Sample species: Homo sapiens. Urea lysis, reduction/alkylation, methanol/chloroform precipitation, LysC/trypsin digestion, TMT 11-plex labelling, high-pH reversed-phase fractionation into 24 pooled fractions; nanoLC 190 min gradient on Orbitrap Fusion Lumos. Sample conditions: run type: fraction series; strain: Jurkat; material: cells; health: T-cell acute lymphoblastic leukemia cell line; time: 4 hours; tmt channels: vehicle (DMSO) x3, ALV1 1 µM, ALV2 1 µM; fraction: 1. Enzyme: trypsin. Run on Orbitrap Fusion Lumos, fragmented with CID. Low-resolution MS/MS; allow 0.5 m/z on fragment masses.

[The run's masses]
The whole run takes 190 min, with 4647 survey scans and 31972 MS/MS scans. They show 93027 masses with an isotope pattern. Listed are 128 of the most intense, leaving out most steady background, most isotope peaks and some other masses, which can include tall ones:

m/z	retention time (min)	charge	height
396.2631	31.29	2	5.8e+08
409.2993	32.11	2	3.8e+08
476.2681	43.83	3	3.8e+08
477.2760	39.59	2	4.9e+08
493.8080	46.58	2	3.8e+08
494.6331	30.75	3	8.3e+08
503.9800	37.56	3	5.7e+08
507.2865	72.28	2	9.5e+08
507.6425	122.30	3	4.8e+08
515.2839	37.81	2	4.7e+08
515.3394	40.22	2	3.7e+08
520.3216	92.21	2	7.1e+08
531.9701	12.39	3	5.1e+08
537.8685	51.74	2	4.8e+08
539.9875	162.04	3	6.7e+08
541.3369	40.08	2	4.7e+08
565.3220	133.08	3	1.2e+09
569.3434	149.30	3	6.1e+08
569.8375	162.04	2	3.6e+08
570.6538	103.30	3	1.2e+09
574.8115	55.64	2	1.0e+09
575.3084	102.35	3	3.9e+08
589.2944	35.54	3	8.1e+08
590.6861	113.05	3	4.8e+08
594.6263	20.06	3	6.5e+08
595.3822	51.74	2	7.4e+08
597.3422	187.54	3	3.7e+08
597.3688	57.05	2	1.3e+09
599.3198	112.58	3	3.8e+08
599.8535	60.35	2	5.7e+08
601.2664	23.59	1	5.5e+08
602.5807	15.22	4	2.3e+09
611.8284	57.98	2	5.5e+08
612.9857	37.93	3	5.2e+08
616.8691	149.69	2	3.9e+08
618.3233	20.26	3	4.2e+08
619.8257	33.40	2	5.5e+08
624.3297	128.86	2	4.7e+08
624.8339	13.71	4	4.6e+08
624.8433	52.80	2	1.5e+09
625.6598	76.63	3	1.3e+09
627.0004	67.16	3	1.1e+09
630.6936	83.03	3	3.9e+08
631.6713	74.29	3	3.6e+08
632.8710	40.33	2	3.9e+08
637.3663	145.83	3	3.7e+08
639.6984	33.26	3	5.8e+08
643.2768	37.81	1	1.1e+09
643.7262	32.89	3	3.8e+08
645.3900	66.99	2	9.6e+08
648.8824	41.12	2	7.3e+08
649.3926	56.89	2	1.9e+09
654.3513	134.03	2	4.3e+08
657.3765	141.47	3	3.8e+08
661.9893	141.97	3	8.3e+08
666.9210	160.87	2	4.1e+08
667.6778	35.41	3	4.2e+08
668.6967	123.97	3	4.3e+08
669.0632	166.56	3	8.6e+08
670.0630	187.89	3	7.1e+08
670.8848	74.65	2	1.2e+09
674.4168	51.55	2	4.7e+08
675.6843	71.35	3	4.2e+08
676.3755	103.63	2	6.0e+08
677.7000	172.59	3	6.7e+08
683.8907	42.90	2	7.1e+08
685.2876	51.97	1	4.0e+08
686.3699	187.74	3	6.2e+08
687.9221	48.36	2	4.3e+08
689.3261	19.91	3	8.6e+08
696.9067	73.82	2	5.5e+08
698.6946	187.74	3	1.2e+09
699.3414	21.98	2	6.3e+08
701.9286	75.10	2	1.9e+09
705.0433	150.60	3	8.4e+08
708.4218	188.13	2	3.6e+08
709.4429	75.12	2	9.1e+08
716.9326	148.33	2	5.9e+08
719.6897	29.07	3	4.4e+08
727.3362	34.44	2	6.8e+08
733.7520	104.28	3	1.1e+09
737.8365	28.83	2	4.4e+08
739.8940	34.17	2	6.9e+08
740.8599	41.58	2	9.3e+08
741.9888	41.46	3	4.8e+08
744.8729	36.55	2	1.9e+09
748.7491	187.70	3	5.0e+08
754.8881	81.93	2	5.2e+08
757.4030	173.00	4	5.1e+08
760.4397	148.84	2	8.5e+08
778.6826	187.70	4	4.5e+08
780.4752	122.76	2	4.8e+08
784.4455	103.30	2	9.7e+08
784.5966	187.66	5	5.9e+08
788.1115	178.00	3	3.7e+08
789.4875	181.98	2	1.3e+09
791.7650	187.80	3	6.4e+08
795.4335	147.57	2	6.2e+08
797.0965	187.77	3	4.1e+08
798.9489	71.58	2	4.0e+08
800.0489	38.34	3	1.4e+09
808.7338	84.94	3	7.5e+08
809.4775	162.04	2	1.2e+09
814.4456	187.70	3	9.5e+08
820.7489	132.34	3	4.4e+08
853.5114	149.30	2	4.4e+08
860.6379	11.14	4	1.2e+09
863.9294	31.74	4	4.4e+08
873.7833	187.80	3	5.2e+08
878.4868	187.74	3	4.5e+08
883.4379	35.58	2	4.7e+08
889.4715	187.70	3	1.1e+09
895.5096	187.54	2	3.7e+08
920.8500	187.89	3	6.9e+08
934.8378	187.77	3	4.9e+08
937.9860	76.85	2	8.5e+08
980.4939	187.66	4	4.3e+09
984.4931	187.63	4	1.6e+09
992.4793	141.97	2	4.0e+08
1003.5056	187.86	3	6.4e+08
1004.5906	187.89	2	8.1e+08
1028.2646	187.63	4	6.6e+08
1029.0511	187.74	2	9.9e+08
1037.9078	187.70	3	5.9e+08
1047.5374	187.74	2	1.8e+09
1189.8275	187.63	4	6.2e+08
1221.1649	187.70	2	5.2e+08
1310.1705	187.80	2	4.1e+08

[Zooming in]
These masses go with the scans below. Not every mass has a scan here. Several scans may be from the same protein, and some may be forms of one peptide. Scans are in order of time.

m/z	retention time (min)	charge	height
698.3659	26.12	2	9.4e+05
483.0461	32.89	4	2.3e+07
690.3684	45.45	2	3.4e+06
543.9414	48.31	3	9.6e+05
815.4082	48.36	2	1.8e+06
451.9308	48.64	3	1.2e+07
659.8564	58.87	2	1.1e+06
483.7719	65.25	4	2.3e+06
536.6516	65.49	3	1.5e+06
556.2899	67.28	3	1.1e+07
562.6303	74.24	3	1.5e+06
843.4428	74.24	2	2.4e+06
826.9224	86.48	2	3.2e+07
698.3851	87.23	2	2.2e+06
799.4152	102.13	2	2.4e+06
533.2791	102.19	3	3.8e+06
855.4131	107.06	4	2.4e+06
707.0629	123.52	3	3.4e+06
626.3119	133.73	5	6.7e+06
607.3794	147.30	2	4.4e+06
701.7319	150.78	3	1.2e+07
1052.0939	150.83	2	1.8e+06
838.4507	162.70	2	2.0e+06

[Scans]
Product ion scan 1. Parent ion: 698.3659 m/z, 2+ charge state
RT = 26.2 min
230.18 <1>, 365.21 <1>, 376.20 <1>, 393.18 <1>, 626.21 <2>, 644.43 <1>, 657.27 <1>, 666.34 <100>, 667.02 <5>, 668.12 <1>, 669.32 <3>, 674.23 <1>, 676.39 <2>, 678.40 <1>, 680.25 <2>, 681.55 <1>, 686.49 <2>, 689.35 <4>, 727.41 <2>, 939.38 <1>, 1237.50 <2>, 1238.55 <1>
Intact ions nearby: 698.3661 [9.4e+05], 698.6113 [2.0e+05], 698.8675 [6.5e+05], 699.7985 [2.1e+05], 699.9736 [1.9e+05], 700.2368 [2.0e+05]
Interpretation: [TMT6plex]-YM[Oxidation]EYSTK[TMT6plex]
Probability: 90%
Protein: Diacylglycerol kinase alpha (DGKA, P23743)
Assigned peaks:
ion	m/z
y1	376.20
b3	669.32
prec-H2O++	689.35

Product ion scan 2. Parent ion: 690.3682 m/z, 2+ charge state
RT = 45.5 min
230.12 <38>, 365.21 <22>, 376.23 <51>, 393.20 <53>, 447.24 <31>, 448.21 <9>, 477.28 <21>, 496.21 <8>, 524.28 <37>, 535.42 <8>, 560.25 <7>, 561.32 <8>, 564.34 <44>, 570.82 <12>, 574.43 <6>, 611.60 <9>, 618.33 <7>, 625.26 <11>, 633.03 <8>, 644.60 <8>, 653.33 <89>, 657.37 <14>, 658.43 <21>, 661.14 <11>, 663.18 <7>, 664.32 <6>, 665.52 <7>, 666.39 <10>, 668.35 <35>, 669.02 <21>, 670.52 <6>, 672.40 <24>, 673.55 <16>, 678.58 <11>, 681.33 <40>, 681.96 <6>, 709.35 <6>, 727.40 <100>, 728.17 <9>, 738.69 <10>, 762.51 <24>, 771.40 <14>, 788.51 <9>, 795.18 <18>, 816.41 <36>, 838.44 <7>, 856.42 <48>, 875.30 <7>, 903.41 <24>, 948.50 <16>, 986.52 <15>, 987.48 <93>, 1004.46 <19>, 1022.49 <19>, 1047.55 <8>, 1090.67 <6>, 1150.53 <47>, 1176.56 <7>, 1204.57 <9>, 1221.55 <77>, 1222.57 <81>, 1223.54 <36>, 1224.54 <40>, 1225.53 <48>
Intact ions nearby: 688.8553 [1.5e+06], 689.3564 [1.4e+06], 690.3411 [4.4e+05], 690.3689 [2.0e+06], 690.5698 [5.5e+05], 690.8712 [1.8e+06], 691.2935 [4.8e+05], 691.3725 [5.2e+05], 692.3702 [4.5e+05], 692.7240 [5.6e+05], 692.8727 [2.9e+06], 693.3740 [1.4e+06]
Interpretation: [TMT6plex]-YMEYSTK[TMT6plex]
Probability: 99%
Protein: Diacylglycerol kinase alpha (DGKA, P23743)
Assigned peaks:
ion	m/z
y1	376.23
y2	477.28
y3	564.34
y4	727.40
y5	856.42
y6	987.48
b1	393.20
b2	524.28
b3	653.33
b4	816.41
b5	903.41
b6	1004.46
y4-H2O	709.35
y5-H2O	838.44
b6-H2O	986.52
a1	365.21
a2	496.21
a3	625.26
prec-H2O++	681.33

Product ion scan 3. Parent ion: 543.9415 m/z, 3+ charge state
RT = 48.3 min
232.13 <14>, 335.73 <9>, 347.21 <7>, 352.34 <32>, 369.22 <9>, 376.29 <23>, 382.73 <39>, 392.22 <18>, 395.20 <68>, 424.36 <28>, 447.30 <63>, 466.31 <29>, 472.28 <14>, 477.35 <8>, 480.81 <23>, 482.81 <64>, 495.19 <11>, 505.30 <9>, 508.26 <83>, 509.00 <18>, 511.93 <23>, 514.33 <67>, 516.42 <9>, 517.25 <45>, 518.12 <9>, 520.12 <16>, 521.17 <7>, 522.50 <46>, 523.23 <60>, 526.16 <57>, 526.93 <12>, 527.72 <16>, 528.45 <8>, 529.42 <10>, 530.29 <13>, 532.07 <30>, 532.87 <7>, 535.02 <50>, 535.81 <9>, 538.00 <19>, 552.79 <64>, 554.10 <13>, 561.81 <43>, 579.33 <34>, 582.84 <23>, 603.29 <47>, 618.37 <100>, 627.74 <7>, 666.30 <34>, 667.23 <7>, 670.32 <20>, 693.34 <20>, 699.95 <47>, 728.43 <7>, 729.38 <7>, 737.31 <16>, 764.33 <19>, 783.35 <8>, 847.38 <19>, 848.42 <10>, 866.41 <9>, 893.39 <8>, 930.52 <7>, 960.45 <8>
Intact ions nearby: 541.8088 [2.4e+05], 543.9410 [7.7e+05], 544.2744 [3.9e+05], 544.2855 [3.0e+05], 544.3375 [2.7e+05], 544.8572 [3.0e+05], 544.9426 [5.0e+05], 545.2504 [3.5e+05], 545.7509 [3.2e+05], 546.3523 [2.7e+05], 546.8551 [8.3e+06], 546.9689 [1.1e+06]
Interpretation: [TMT6plex]-NQMPM[Oxidation]LM[Oxidation]GPPPR
Probability: 98%
Protein: Diacylglycerol kinase alpha (DGKA, P23743)
Assigned peaks:
ion	m/z
y3	369.22
y4	466.31
y5	523.23
y6	670.32
y6++	335.73
y7	783.35
y7++	392.22
y8	930.52
y9++	514.33
b2	472.28
b3	603.29
b5	847.38
b6	960.45
b6++	480.81
b7++	554.10
b8++	582.84
b11++	728.43
prec-H2O+++	538.00
b5 isotope	848.42

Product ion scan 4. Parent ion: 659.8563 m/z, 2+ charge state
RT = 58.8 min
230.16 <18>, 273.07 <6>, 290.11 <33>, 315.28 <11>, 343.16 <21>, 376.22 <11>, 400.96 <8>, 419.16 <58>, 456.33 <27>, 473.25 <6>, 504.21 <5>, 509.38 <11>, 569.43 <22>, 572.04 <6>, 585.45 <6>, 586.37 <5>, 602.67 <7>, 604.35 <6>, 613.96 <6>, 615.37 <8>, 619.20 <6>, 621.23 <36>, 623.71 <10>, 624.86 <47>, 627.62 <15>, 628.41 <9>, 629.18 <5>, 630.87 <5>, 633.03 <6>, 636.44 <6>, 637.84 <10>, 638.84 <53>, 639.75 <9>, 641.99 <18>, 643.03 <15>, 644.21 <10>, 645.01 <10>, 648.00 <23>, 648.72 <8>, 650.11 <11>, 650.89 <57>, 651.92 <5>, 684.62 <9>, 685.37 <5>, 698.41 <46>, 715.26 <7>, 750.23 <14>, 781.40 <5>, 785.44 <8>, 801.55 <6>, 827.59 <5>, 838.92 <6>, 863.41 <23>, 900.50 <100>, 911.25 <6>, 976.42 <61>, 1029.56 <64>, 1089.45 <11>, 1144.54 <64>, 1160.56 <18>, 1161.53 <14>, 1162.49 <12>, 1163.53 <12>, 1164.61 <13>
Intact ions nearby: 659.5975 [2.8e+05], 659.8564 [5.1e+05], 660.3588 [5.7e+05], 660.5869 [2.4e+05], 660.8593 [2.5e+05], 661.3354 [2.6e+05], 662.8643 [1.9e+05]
Interpretation: [TMT6plex]-ILLESDEDR
Probability: 99%
Protein: Ubiquitin carboxyl-terminal hydrolase 34 (USP34, Q70CQ2)
Assigned peaks:
ion	m/z
y2	290.11
y3	419.16
y5	621.23
y6	750.23
y7	863.41
y8	976.42
b1	343.16
b2	456.33
b3	569.43
b4	698.41
b5	785.44
b6	900.50
b7	1029.56
b8	1144.54
y2-NH3	273.07
a1	315.28
prec-H2O++	650.89

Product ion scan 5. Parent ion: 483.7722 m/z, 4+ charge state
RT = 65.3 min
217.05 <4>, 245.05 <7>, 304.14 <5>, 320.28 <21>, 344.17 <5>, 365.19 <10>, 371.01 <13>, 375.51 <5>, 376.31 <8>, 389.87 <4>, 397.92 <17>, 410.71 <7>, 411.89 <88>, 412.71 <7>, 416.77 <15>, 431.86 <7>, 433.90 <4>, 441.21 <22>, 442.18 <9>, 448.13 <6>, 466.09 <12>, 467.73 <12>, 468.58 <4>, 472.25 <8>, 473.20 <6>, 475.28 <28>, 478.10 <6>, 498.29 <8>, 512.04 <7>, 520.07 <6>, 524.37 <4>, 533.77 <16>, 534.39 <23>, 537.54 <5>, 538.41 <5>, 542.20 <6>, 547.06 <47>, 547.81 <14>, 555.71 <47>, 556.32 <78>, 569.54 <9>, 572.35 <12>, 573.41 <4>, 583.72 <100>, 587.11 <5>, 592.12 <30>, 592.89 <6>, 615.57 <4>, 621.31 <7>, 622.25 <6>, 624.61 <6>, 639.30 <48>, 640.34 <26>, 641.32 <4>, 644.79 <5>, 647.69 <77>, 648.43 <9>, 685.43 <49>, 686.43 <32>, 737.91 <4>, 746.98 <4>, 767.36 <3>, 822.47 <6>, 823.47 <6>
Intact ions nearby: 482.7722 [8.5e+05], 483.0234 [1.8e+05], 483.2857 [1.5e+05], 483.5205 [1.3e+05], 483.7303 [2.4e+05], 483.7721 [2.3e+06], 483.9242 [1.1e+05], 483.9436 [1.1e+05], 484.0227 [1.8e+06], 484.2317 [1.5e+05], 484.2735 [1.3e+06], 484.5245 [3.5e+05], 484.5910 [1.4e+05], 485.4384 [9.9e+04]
Interpretation: [TMT6plex]-SLAALHPFVQPTHER
Probability: 99%
Protein: Raftlin (RFTN1, Q14699)
Assigned peaks:
ion	m/z
y2	304.14
y3	441.21
y4	542.20
y5	639.30
y5++	320.28
y6	767.36
y7++	433.90
y9++	555.71
y9+++	371.01
y10+++	416.77
b4	572.35
b5	685.43
b6	822.47
b6++	411.89
b8++	533.77
b9++	583.72
b10++	647.69
y5-H2O	621.31
y3 isotope	442.18
b4 isotope	573.41
y5 isotope	640.34

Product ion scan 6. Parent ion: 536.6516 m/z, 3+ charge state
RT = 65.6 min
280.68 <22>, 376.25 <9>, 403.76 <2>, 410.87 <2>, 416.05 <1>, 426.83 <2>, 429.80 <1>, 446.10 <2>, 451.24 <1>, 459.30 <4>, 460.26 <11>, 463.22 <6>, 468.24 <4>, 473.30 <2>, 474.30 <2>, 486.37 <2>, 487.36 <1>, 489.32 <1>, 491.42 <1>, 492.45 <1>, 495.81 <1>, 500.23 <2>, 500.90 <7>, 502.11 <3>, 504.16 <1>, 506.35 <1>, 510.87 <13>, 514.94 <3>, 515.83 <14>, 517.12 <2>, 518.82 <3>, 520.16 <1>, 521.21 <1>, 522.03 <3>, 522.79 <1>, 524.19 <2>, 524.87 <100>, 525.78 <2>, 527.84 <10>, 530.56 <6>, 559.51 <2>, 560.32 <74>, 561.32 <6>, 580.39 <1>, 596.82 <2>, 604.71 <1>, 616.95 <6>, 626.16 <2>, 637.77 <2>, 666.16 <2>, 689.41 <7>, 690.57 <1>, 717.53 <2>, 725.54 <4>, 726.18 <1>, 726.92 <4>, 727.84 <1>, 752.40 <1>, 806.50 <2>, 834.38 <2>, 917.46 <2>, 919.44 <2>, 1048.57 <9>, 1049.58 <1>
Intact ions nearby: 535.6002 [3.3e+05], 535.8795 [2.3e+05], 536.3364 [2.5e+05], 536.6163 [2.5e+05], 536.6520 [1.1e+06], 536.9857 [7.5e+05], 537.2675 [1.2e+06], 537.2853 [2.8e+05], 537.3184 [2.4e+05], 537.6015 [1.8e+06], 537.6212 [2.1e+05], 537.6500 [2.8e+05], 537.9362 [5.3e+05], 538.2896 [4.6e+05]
Interpretation: GYLDK[TMT6plex]LEPSK[TMT6plex]
Probability: 99%
Protein: ATP synthase F(1) complex subunit alpha, mitochondrial (ATP5F1A, P25705)
Assigned peaks:
ion	m/z
y1	376.25
y2	463.22
y3	560.32
y3++	280.68
y4	689.41
b5++	403.76
b6	919.44
b6++	460.26
b7	1048.57
b7++	524.87
b9++	616.95
b7-H2O++	515.83
y3 isotope	561.32
y4 isotope	690.57
b7 isotope	1049.58

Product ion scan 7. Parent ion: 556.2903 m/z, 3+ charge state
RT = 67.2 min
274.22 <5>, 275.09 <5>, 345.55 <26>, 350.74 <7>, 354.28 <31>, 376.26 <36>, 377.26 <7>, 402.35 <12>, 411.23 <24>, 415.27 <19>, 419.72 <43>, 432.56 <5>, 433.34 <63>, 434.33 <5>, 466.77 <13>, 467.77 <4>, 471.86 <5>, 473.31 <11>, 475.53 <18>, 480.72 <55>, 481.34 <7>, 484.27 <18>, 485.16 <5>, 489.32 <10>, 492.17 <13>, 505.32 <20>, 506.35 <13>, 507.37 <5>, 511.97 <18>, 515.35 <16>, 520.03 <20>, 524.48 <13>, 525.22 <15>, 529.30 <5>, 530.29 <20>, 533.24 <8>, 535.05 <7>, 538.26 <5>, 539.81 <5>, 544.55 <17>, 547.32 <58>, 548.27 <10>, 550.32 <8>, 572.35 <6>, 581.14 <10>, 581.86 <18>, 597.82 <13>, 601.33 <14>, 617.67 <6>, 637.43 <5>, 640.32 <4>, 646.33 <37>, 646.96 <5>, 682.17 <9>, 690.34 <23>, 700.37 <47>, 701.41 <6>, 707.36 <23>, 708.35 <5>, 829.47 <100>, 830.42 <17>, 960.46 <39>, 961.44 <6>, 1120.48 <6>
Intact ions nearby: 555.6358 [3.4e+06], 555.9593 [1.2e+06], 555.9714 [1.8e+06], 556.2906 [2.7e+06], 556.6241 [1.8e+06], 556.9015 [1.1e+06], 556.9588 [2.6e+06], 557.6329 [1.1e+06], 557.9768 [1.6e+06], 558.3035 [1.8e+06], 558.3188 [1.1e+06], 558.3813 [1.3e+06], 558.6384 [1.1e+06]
Interpretation: [TMT6plex]-EELVEMC[Carbamidomethyl]NGK[TMT6plex]
Probability: 99%
Protein: Isoform 2 of Zinc finger CCCH domain-containing protein 13 (ZC3H13, Q5T200-2) (or a close relative)
Assigned peaks:
ion	m/z
y1	376.26
y2	433.34
y3	547.32
y3++	274.22
y4	707.36
y4++	354.28
y5++	419.72
y6++	484.27
b3	601.33
b4	700.37
b5	829.47
b6	960.46
b6++	480.72
b7	1120.48
b9++	646.33
y3-H2O	529.30
y3-NH3	530.29
y4-NH3	690.34
b6-H2O++	471.86
b9-H2O++	637.43
b5++ or y2-H2O	415.27
prec-H2O+++	550.32
y1 isotope	377.26
y2 isotope	434.33
y3 isotope	548.27
b4 isotope	701.41
y4 isotope	708.35
b5 isotope	830.42
b6 isotope	961.44

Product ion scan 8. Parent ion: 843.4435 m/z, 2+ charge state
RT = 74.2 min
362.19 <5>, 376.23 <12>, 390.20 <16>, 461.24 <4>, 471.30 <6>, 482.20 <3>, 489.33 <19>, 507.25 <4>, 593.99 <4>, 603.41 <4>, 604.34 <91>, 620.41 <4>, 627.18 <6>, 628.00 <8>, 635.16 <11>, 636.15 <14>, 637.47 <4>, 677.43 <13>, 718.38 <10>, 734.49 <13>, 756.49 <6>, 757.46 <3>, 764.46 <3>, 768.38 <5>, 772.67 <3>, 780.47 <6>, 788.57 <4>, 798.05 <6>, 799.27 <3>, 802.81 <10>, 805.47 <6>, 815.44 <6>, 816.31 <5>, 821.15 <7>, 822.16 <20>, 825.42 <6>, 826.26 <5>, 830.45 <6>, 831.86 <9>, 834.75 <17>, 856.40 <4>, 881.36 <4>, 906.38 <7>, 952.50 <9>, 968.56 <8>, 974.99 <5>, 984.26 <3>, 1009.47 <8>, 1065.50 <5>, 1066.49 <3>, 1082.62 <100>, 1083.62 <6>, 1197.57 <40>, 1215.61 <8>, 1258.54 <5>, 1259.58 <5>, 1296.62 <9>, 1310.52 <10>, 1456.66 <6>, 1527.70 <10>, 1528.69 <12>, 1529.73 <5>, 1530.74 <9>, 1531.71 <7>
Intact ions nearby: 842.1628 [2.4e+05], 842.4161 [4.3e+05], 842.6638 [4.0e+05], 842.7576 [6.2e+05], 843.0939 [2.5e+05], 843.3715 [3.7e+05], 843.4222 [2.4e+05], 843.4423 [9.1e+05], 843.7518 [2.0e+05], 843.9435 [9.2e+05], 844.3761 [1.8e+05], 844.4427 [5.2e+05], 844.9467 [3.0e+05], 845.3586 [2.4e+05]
Interpretation: [TMT6plex]-C[Carbamidomethyl]VN[Deamidated]NYQGMLK[TMT6plex]
Probability: 95%
Protein: TIP41-like protein (TIPRL, O75663)
Assigned peaks:
ion	m/z
y1	376.23
y3	620.41
y4	677.43
y5	805.47
y6	968.56
y7	1082.62
y8	1197.57
y9	1296.62
b1	390.20
b3	604.34
b4	718.38
b5	881.36
b6	1009.47
b7	1066.49
b9	1310.52
y3-NH3	603.41
y7-NH3	1065.50
b2-H2O	471.30
a1	362.19
a2	461.24
y2 or b2	489.33
prec-H2O++	834.75
y7 isotope	1083.62

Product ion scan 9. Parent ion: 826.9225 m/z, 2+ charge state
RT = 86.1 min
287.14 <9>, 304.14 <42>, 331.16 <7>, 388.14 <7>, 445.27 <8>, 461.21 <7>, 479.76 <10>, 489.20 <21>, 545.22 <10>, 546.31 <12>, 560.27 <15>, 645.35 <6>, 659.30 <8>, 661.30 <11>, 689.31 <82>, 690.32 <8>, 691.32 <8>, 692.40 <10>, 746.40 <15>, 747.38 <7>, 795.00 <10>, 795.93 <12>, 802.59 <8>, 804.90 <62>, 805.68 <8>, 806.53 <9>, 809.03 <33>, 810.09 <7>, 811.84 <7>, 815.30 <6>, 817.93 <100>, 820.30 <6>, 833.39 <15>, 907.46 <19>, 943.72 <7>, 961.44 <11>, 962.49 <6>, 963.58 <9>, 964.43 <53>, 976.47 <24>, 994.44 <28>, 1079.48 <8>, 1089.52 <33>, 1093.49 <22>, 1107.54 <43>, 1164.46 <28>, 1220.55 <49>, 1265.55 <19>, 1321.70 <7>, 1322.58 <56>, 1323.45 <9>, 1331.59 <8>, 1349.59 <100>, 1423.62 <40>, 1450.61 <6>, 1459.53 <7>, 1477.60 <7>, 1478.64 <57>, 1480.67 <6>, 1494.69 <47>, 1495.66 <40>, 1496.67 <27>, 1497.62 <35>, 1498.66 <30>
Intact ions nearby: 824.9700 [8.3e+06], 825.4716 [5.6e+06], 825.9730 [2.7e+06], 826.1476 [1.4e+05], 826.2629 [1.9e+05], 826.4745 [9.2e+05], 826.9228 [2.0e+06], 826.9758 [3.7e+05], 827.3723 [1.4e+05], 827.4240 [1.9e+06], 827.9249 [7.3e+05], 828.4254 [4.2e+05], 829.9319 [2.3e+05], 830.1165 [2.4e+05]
Interpretation: [TMT6plex]-TGTAEMSSILEER
Probability: 99%
Protein: ATP synthase F(1) complex subunit alpha, mitochondrial (ATP5F1A, P25705)
Assigned peaks:
ion	m/z
y2	304.14
y4	546.31
y5	659.30
y6	746.40
y7	833.39
y8	964.43
y9	1093.49
y10	1164.46
y11	1265.55
y12	1322.58
b1	331.16
b2	388.14
b3	489.20
b4	560.27
b5	689.31
b6	820.30
b7	907.46
b8	994.44
b9	1107.54
b10	1220.55
b11	1349.59
b12	1478.64
y2-NH3	287.14
y7-H2O	815.30
b8-H2O	976.47
b9-H2O	1089.52
b11-H2O	1331.59
a3	461.21
a5	661.30
a9	1079.48
a11	1321.70
a12	1450.61
prec-H2O++	817.93
b5 isotope	690.32
y6 isotope	747.38
y12 isotope	1323.45

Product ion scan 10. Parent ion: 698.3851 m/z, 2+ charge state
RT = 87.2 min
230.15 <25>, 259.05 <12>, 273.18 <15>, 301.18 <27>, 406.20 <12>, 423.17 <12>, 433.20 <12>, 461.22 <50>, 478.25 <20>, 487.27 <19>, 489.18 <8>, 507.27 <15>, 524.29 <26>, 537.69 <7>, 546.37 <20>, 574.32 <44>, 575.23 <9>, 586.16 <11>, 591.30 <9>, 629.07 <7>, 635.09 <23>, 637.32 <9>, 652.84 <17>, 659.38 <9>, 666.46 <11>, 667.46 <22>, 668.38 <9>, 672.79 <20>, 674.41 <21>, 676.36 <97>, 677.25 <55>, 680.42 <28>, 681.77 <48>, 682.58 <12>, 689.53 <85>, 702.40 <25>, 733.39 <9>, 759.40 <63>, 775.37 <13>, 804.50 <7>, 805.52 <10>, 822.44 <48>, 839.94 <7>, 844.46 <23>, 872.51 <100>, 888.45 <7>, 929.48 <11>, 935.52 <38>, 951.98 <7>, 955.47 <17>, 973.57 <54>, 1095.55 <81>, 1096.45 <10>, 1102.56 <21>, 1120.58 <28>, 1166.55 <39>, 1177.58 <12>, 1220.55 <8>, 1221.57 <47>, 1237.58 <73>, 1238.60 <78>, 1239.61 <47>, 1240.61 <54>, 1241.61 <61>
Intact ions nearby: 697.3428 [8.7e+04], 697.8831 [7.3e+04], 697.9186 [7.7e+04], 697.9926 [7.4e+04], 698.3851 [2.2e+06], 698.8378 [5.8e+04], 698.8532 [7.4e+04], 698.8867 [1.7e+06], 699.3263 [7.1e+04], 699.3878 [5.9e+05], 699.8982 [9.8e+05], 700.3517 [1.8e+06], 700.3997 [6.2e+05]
Interpretation: [TMT6plex]-AC[Carbamidomethyl]LQGITFTR
Probability: 99%
Protein: WD repeat-containing protein WRAP73 (WRAP73, Q9P2S5)
Assigned peaks:
ion	m/z
y3	423.17
y4	524.29
y5	637.32
y7	822.44
y8	935.52
y9	1095.55
b1	301.18
b2	461.22
b3	574.32
b4	702.40
b5	759.40
b6	872.51
b7	973.57
b8	1120.58
b9	1221.57
y2-NH3	259.05
y3-NH3	406.20
y4-NH3	507.27
y7-H2O	804.50
b7-H2O	955.47
b8-H2O	1102.56
a1	273.18
a2	433.20
a3	546.37
a4	674.41
a6	844.46
prec-H2O++	689.53
b3 isotope	575.23
y9 isotope	1096.45

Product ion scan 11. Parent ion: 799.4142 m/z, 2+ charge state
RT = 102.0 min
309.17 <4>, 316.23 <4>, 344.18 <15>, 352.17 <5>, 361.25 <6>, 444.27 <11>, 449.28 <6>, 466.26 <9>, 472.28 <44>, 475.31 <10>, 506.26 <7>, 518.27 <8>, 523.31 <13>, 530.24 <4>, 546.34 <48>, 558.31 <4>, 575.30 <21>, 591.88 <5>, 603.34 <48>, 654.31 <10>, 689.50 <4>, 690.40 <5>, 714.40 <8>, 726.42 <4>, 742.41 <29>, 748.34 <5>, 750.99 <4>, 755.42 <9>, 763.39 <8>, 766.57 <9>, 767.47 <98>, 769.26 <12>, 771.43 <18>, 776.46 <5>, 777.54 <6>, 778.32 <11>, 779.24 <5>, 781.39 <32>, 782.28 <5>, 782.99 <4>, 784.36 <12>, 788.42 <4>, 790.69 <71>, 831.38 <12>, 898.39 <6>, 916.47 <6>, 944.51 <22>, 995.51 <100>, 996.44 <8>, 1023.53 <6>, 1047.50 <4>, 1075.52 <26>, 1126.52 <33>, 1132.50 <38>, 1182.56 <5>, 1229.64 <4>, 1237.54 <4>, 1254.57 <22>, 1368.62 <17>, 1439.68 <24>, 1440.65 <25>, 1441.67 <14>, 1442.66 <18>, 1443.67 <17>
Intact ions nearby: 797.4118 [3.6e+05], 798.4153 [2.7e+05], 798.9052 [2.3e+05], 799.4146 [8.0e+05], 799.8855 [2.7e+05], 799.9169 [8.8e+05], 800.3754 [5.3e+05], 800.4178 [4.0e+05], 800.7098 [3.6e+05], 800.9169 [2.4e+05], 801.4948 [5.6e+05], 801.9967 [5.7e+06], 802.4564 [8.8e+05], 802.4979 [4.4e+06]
Compared with scan 3, the neutral mass is about 31.99 Da lighter. The peaks in common include scan 3's b2, b3, y4 and y5. Shifted by that mass: scan 3's y8 to 898.39.
Interpretation: [TMT6plex]-NQMPMLMGPPPR
Probability: 99%
Protein: Diacylglycerol kinase alpha (DGKA, P23743)
Assigned peaks:
ion	m/z
y4	466.26
y5	523.31
y6	654.31
y7	767.47
y8	898.39
y9	995.51
y10	1126.52
y11	1254.57
b1	344.18
b2	472.28
b3	603.34
b5	831.38
b6	944.51
b7	1075.52
b8	1132.50
b9	1229.64
y3-NH3	352.17
y4-NH3	449.28
y5-NH3	506.26
y11-NH3	1237.54
a1	316.23
a2	444.27
a3	575.30
a6	916.47
a7	1047.50
prec-H2O++	790.69
y9 isotope	996.44

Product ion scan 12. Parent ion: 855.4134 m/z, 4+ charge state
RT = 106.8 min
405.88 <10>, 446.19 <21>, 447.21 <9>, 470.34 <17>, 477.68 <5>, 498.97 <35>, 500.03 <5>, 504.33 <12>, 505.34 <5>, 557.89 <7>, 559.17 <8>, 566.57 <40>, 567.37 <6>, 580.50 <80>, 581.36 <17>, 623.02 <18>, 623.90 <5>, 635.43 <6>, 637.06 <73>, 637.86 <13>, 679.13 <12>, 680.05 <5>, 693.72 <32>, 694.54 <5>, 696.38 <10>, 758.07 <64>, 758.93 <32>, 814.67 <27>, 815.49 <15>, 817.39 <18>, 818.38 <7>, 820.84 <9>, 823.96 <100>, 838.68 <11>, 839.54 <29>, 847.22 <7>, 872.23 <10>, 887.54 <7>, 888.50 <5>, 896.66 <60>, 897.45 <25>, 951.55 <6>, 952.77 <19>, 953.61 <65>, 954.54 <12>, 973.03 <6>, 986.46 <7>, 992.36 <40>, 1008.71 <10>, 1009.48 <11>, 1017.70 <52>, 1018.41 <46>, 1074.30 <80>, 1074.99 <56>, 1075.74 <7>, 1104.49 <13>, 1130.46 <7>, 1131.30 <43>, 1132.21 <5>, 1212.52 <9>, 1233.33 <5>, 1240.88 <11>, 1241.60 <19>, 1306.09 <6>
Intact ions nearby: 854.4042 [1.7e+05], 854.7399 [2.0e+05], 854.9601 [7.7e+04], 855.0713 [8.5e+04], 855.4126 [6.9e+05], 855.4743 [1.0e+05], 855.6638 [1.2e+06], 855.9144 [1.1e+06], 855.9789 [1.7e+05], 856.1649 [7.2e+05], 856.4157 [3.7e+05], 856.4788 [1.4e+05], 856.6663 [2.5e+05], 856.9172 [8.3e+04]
Interpretation: [TMT6plex]-TDLHNEGYILELDC[Carbamidomethyl]C[Carbamidomethyl]SSLDHPTDQK[TMT6plex]
Probability: 99%
Protein: Raftlin (RFTN1, Q14699)
Assigned peaks:
ion	m/z
y2	504.33
y5	817.39
y6++	477.68
y9++	635.43
y12++	838.68
y13++	896.66
y14++	952.77
y15++	1017.70
y16++	1074.30
y17++	1130.46
y18++	1212.52
y19++	1240.88
b2	446.19
b3	559.17
b4	696.38
b5++	405.88
b6++	470.34
b7++	498.97
b8++	580.50
b9++	637.06
b10++	693.72
b11++	758.07
b12++	814.67
b13++	872.23
b19++	1233.33
y13-H2O++	887.54
y10++ or y15+++	679.13
b2 isotope	447.21
y2 isotope	505.34
y5 isotope	818.38

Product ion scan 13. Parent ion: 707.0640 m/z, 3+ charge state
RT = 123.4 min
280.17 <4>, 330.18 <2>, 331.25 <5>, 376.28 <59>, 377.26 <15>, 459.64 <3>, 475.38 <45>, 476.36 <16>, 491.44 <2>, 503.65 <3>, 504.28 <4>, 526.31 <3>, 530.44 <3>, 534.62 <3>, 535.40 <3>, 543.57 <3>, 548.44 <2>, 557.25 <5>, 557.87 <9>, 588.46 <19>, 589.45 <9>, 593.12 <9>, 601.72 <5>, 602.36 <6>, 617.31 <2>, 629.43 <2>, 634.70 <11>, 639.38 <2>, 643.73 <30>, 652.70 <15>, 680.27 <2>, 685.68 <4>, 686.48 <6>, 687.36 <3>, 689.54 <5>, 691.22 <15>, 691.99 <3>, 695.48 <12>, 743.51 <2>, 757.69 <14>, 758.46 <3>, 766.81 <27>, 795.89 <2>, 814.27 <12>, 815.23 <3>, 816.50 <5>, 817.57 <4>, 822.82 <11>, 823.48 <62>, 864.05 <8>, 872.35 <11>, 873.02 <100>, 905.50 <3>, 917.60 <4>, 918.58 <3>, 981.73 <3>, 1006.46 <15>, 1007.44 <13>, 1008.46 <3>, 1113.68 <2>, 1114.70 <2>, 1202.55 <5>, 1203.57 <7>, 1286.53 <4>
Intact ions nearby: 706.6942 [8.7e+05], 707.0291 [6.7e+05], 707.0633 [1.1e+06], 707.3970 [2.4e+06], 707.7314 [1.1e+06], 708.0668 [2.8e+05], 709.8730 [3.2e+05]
Interpretation: [TMT6plex]-TPSNEM[Oxidation]TPVTIDLVK[TMT6plex]
Probability: 99%
Protein: PAX3- and PAX7-binding protein 1 (PAXBP1, Q9Y5B6)
Assigned peaks:
ion	m/z
y1	376.28
y2	475.38
y3	588.46
y5	816.50
y6	917.60
y8	1113.68
b1	331.25
b4	629.43
b6	905.50
b7	1006.46
b9	1202.55
b10++	652.70
b12++	766.81
b13++	822.82
b14++	872.35
y4-NH3	686.48
b9-H2O++	593.12
b10-H2O++	643.73
b12-H2O++	757.69
y1 isotope	377.26
y2 isotope	476.36
y3 isotope	589.45
y4-NH3 isotope	687.36

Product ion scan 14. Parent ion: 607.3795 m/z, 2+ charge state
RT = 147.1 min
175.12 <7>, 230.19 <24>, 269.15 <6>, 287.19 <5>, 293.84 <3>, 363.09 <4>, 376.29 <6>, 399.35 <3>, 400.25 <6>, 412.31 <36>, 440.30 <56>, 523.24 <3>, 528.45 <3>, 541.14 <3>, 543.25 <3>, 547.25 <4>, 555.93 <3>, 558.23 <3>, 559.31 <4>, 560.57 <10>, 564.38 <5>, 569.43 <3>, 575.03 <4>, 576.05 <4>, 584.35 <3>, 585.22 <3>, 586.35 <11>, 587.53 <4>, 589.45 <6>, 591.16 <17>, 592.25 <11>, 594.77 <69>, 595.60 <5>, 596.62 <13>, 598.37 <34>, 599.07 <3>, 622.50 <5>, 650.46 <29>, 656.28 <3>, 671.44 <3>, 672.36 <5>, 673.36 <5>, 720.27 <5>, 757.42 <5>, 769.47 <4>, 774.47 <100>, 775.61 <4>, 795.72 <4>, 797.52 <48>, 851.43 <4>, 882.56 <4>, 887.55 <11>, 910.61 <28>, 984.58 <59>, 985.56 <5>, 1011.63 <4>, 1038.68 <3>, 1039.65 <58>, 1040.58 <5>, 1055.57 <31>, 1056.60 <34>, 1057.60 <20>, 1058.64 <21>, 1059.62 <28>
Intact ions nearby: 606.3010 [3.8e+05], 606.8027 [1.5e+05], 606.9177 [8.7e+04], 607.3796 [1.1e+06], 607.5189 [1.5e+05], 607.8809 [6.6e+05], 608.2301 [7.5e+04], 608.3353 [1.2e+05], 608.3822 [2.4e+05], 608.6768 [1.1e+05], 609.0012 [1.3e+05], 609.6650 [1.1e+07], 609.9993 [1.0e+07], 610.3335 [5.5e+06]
Interpretation: [TMT6plex]-PIPIFIER
Probability: 99%
Protein: Rho GTPase-activating protein 35 (ARHGAP35, Q9NRY4)
Assigned peaks:
ion	m/z
y1	175.12
y4	564.38
y6	774.47
y7	887.55
b2	440.30
b4	650.46
b5	797.52
b6	910.61
b7	1039.65
y2-NH3	287.19
y3-NH3	400.25
y4-NH3	547.25
y6-NH3	757.42
a2	412.31
a4	622.50
a6	882.56
a7	1011.63
prec-H2O++	598.37
y6 isotope	775.61
b7 isotope	1040.58

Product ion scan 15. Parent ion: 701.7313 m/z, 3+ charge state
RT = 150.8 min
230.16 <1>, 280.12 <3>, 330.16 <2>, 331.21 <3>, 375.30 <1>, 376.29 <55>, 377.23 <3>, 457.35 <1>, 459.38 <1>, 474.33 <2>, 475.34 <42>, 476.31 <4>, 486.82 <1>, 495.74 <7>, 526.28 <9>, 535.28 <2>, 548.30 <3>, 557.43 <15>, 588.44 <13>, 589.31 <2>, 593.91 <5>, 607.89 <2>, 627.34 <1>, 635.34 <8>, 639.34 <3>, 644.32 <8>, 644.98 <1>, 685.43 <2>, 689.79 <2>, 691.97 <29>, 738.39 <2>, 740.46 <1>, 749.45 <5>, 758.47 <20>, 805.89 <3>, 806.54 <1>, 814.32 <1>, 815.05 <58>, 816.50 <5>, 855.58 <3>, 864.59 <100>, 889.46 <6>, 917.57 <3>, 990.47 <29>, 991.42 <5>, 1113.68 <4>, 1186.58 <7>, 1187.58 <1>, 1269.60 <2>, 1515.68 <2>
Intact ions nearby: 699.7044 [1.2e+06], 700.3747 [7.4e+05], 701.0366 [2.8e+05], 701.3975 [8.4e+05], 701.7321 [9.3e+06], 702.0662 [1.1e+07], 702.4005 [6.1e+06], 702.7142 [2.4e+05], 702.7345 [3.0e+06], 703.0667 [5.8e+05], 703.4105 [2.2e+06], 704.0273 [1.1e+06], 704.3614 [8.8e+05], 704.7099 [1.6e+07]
Compared with scan 13, this peptide measures about 16.00 Da lighter. Recurring here: that scan's b1, y1, y2, y3, y5, y6 and y8. Moved by the same mass, divided by the ion's charge: scan 13's b6 to 889.46, b7 to 990.47, b9 to 1186.58, b10++ to 644.32, b13++ to 815.05.
Interpretation: [TMT6plex]-TPSNEMTPVTIDLVK[TMT6plex]
Probability: 99%
Protein: PAX3- and PAX7-binding protein 1 (PAXBP1, Q9Y5B6)
Assigned peaks:
ion	m/z
y1	376.29
y2	475.34
y3	588.44
y5	816.50
y6	917.57
y8	1113.68
y8++	557.43
y9++	607.89
b1	331.21
b6	889.46
b7	990.47
b7++	495.74
b9	1186.58
b9++	593.91
b10++	644.32
b12	1515.68
b13++	815.05
b14++	864.59
y8-H2O++	548.30
b10-H2O	1269.60
b10-H2O++	635.34
b11-H2O++	691.97
b12-H2O++	749.45
b13-H2O++	805.89
b14-H2O++	855.58
b5 or b12++	758.47
y1 isotope	377.23
y2 isotope	476.31
y3 isotope	589.31
b7 isotope	991.42
b9 isotope	1187.58

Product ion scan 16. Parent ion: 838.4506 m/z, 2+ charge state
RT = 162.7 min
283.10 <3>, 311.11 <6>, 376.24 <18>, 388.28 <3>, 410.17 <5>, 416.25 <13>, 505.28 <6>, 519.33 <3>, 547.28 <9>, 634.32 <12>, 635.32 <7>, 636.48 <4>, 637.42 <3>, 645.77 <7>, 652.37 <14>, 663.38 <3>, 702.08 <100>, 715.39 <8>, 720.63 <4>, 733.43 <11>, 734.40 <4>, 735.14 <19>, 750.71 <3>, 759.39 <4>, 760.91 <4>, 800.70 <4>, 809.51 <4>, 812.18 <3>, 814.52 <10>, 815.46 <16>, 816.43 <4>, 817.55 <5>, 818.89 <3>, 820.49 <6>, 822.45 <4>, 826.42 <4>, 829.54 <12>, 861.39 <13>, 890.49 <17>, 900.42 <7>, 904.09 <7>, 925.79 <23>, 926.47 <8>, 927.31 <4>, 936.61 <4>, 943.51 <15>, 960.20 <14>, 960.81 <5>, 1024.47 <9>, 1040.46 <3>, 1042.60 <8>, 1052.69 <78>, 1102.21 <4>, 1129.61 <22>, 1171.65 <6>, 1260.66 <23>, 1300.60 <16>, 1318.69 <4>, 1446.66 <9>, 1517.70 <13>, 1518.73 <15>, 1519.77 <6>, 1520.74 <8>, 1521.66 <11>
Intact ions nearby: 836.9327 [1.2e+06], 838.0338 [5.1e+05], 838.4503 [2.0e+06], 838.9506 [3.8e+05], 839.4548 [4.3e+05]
Interpretation: [TMT6plex]-WMSVQYFEK[TMT6plex]
Probability: 99%
Protein: Centrosomal protein of 152 kDa (CEP152, O94986)
Assigned peaks:
ion	m/z
y1	376.24
y2	505.28
y3	652.37
y4	815.46
y5	943.51
y6	1042.60
y7	1129.61
y8	1260.66
b1	416.25
b2	547.28
b3	634.32
b4	733.43
b5	861.39
b6	1024.47
b7	1171.65
b8	1300.60
y5-NH3	926.47
b4-H2O	715.39
a1	388.28
a2	519.33
prec-H2O++	829.54
b4 isotope	734.40
y4 isotope	816.43
y5-NH3 isotope	927.31

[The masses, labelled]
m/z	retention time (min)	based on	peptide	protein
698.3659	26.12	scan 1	[TMT6plex]-YM[Oxidation]EYSTK[TMT6plex]	DGKA
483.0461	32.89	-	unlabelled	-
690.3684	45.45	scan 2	[TMT6plex]-YMEYSTK[TMT6plex]	DGKA
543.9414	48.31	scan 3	[TMT6plex]-NQMPM[Oxidation]LM[Oxidation]GPPPR	DGKA
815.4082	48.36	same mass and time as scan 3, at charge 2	[TMT6plex]-NQMPM[Oxidation]LM[Oxidation]GPPPR	DGKA
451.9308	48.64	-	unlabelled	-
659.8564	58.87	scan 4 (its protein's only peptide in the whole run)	[TMT6plex]-ILLESDEDR	USP34 (rests on one peptide)
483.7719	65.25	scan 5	[TMT6plex]-SLAALHPFVQPTHER	RFTN1
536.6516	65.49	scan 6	GYLDK[TMT6plex]LEPSK[TMT6plex]	ATP5F1A
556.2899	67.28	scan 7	[TMT6plex]-EELVEMC[Carbamidomethyl]NGK[TMT6plex]	ZC3H13 (or a close relative)
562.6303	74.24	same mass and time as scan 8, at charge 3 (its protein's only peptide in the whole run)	[TMT6plex]-C[Carbamidomethyl]VN[Deamidated]NYQGMLK[TMT6plex]	TIPRL (rests on one peptide)
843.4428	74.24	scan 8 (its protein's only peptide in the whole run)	[TMT6plex]-C[Carbamidomethyl]VN[Deamidated]NYQGMLK[TMT6plex]	TIPRL (rests on one peptide)
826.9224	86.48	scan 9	[TMT6plex]-TGTAEMSSILEER	ATP5F1A
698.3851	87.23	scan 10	[TMT6plex]-AC[Carbamidomethyl]LQGITFTR	WRAP73
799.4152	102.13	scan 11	[TMT6plex]-NQMPMLMGPPPR	DGKA
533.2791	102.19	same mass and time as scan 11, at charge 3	[TMT6plex]-NQMPMLMGPPPR	DGKA
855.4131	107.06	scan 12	[TMT6plex]-TDLHNEGYILELDC[Carbamidomethyl]C[Carbamidomethyl]SSLDHPTDQK[TMT6plex]	RFTN1
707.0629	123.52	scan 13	[TMT6plex]-TPSNEM[Oxidation]TPVTIDLVK[TMT6plex]	PAXBP1
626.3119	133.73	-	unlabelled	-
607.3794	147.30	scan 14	[TMT6plex]-PIPIFIER	ARHGAP35
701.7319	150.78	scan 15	[TMT6plex]-TPSNEMTPVTIDLVK[TMT6plex]	PAXBP1
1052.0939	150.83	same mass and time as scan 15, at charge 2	[TMT6plex]-TPSNEMTPVTIDLVK[TMT6plex]	PAXBP1
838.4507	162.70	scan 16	[TMT6plex]-WMSVQYFEK[TMT6plex]	CEP152

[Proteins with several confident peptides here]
- Scans 1, 2, 3 and 11: 2 peptides of Diacylglycerol kinase alpha (DGKA, P23743). These scans cover residues 19-25 and 715-726 of its 735 residues.
- Scans 5 and 12: 2 peptides of Raftlin (RFTN1, Q14699). These scans cover residues 78-92 and 115-139 of its 578 residues.
- Scans 6 and 9: 2 peptides of ATP synthase F(1) complex subunit alpha, mitochondrial (ATP5F1A, P25705). These scans cover residues 46-58 and 494-503 of its 553 residues.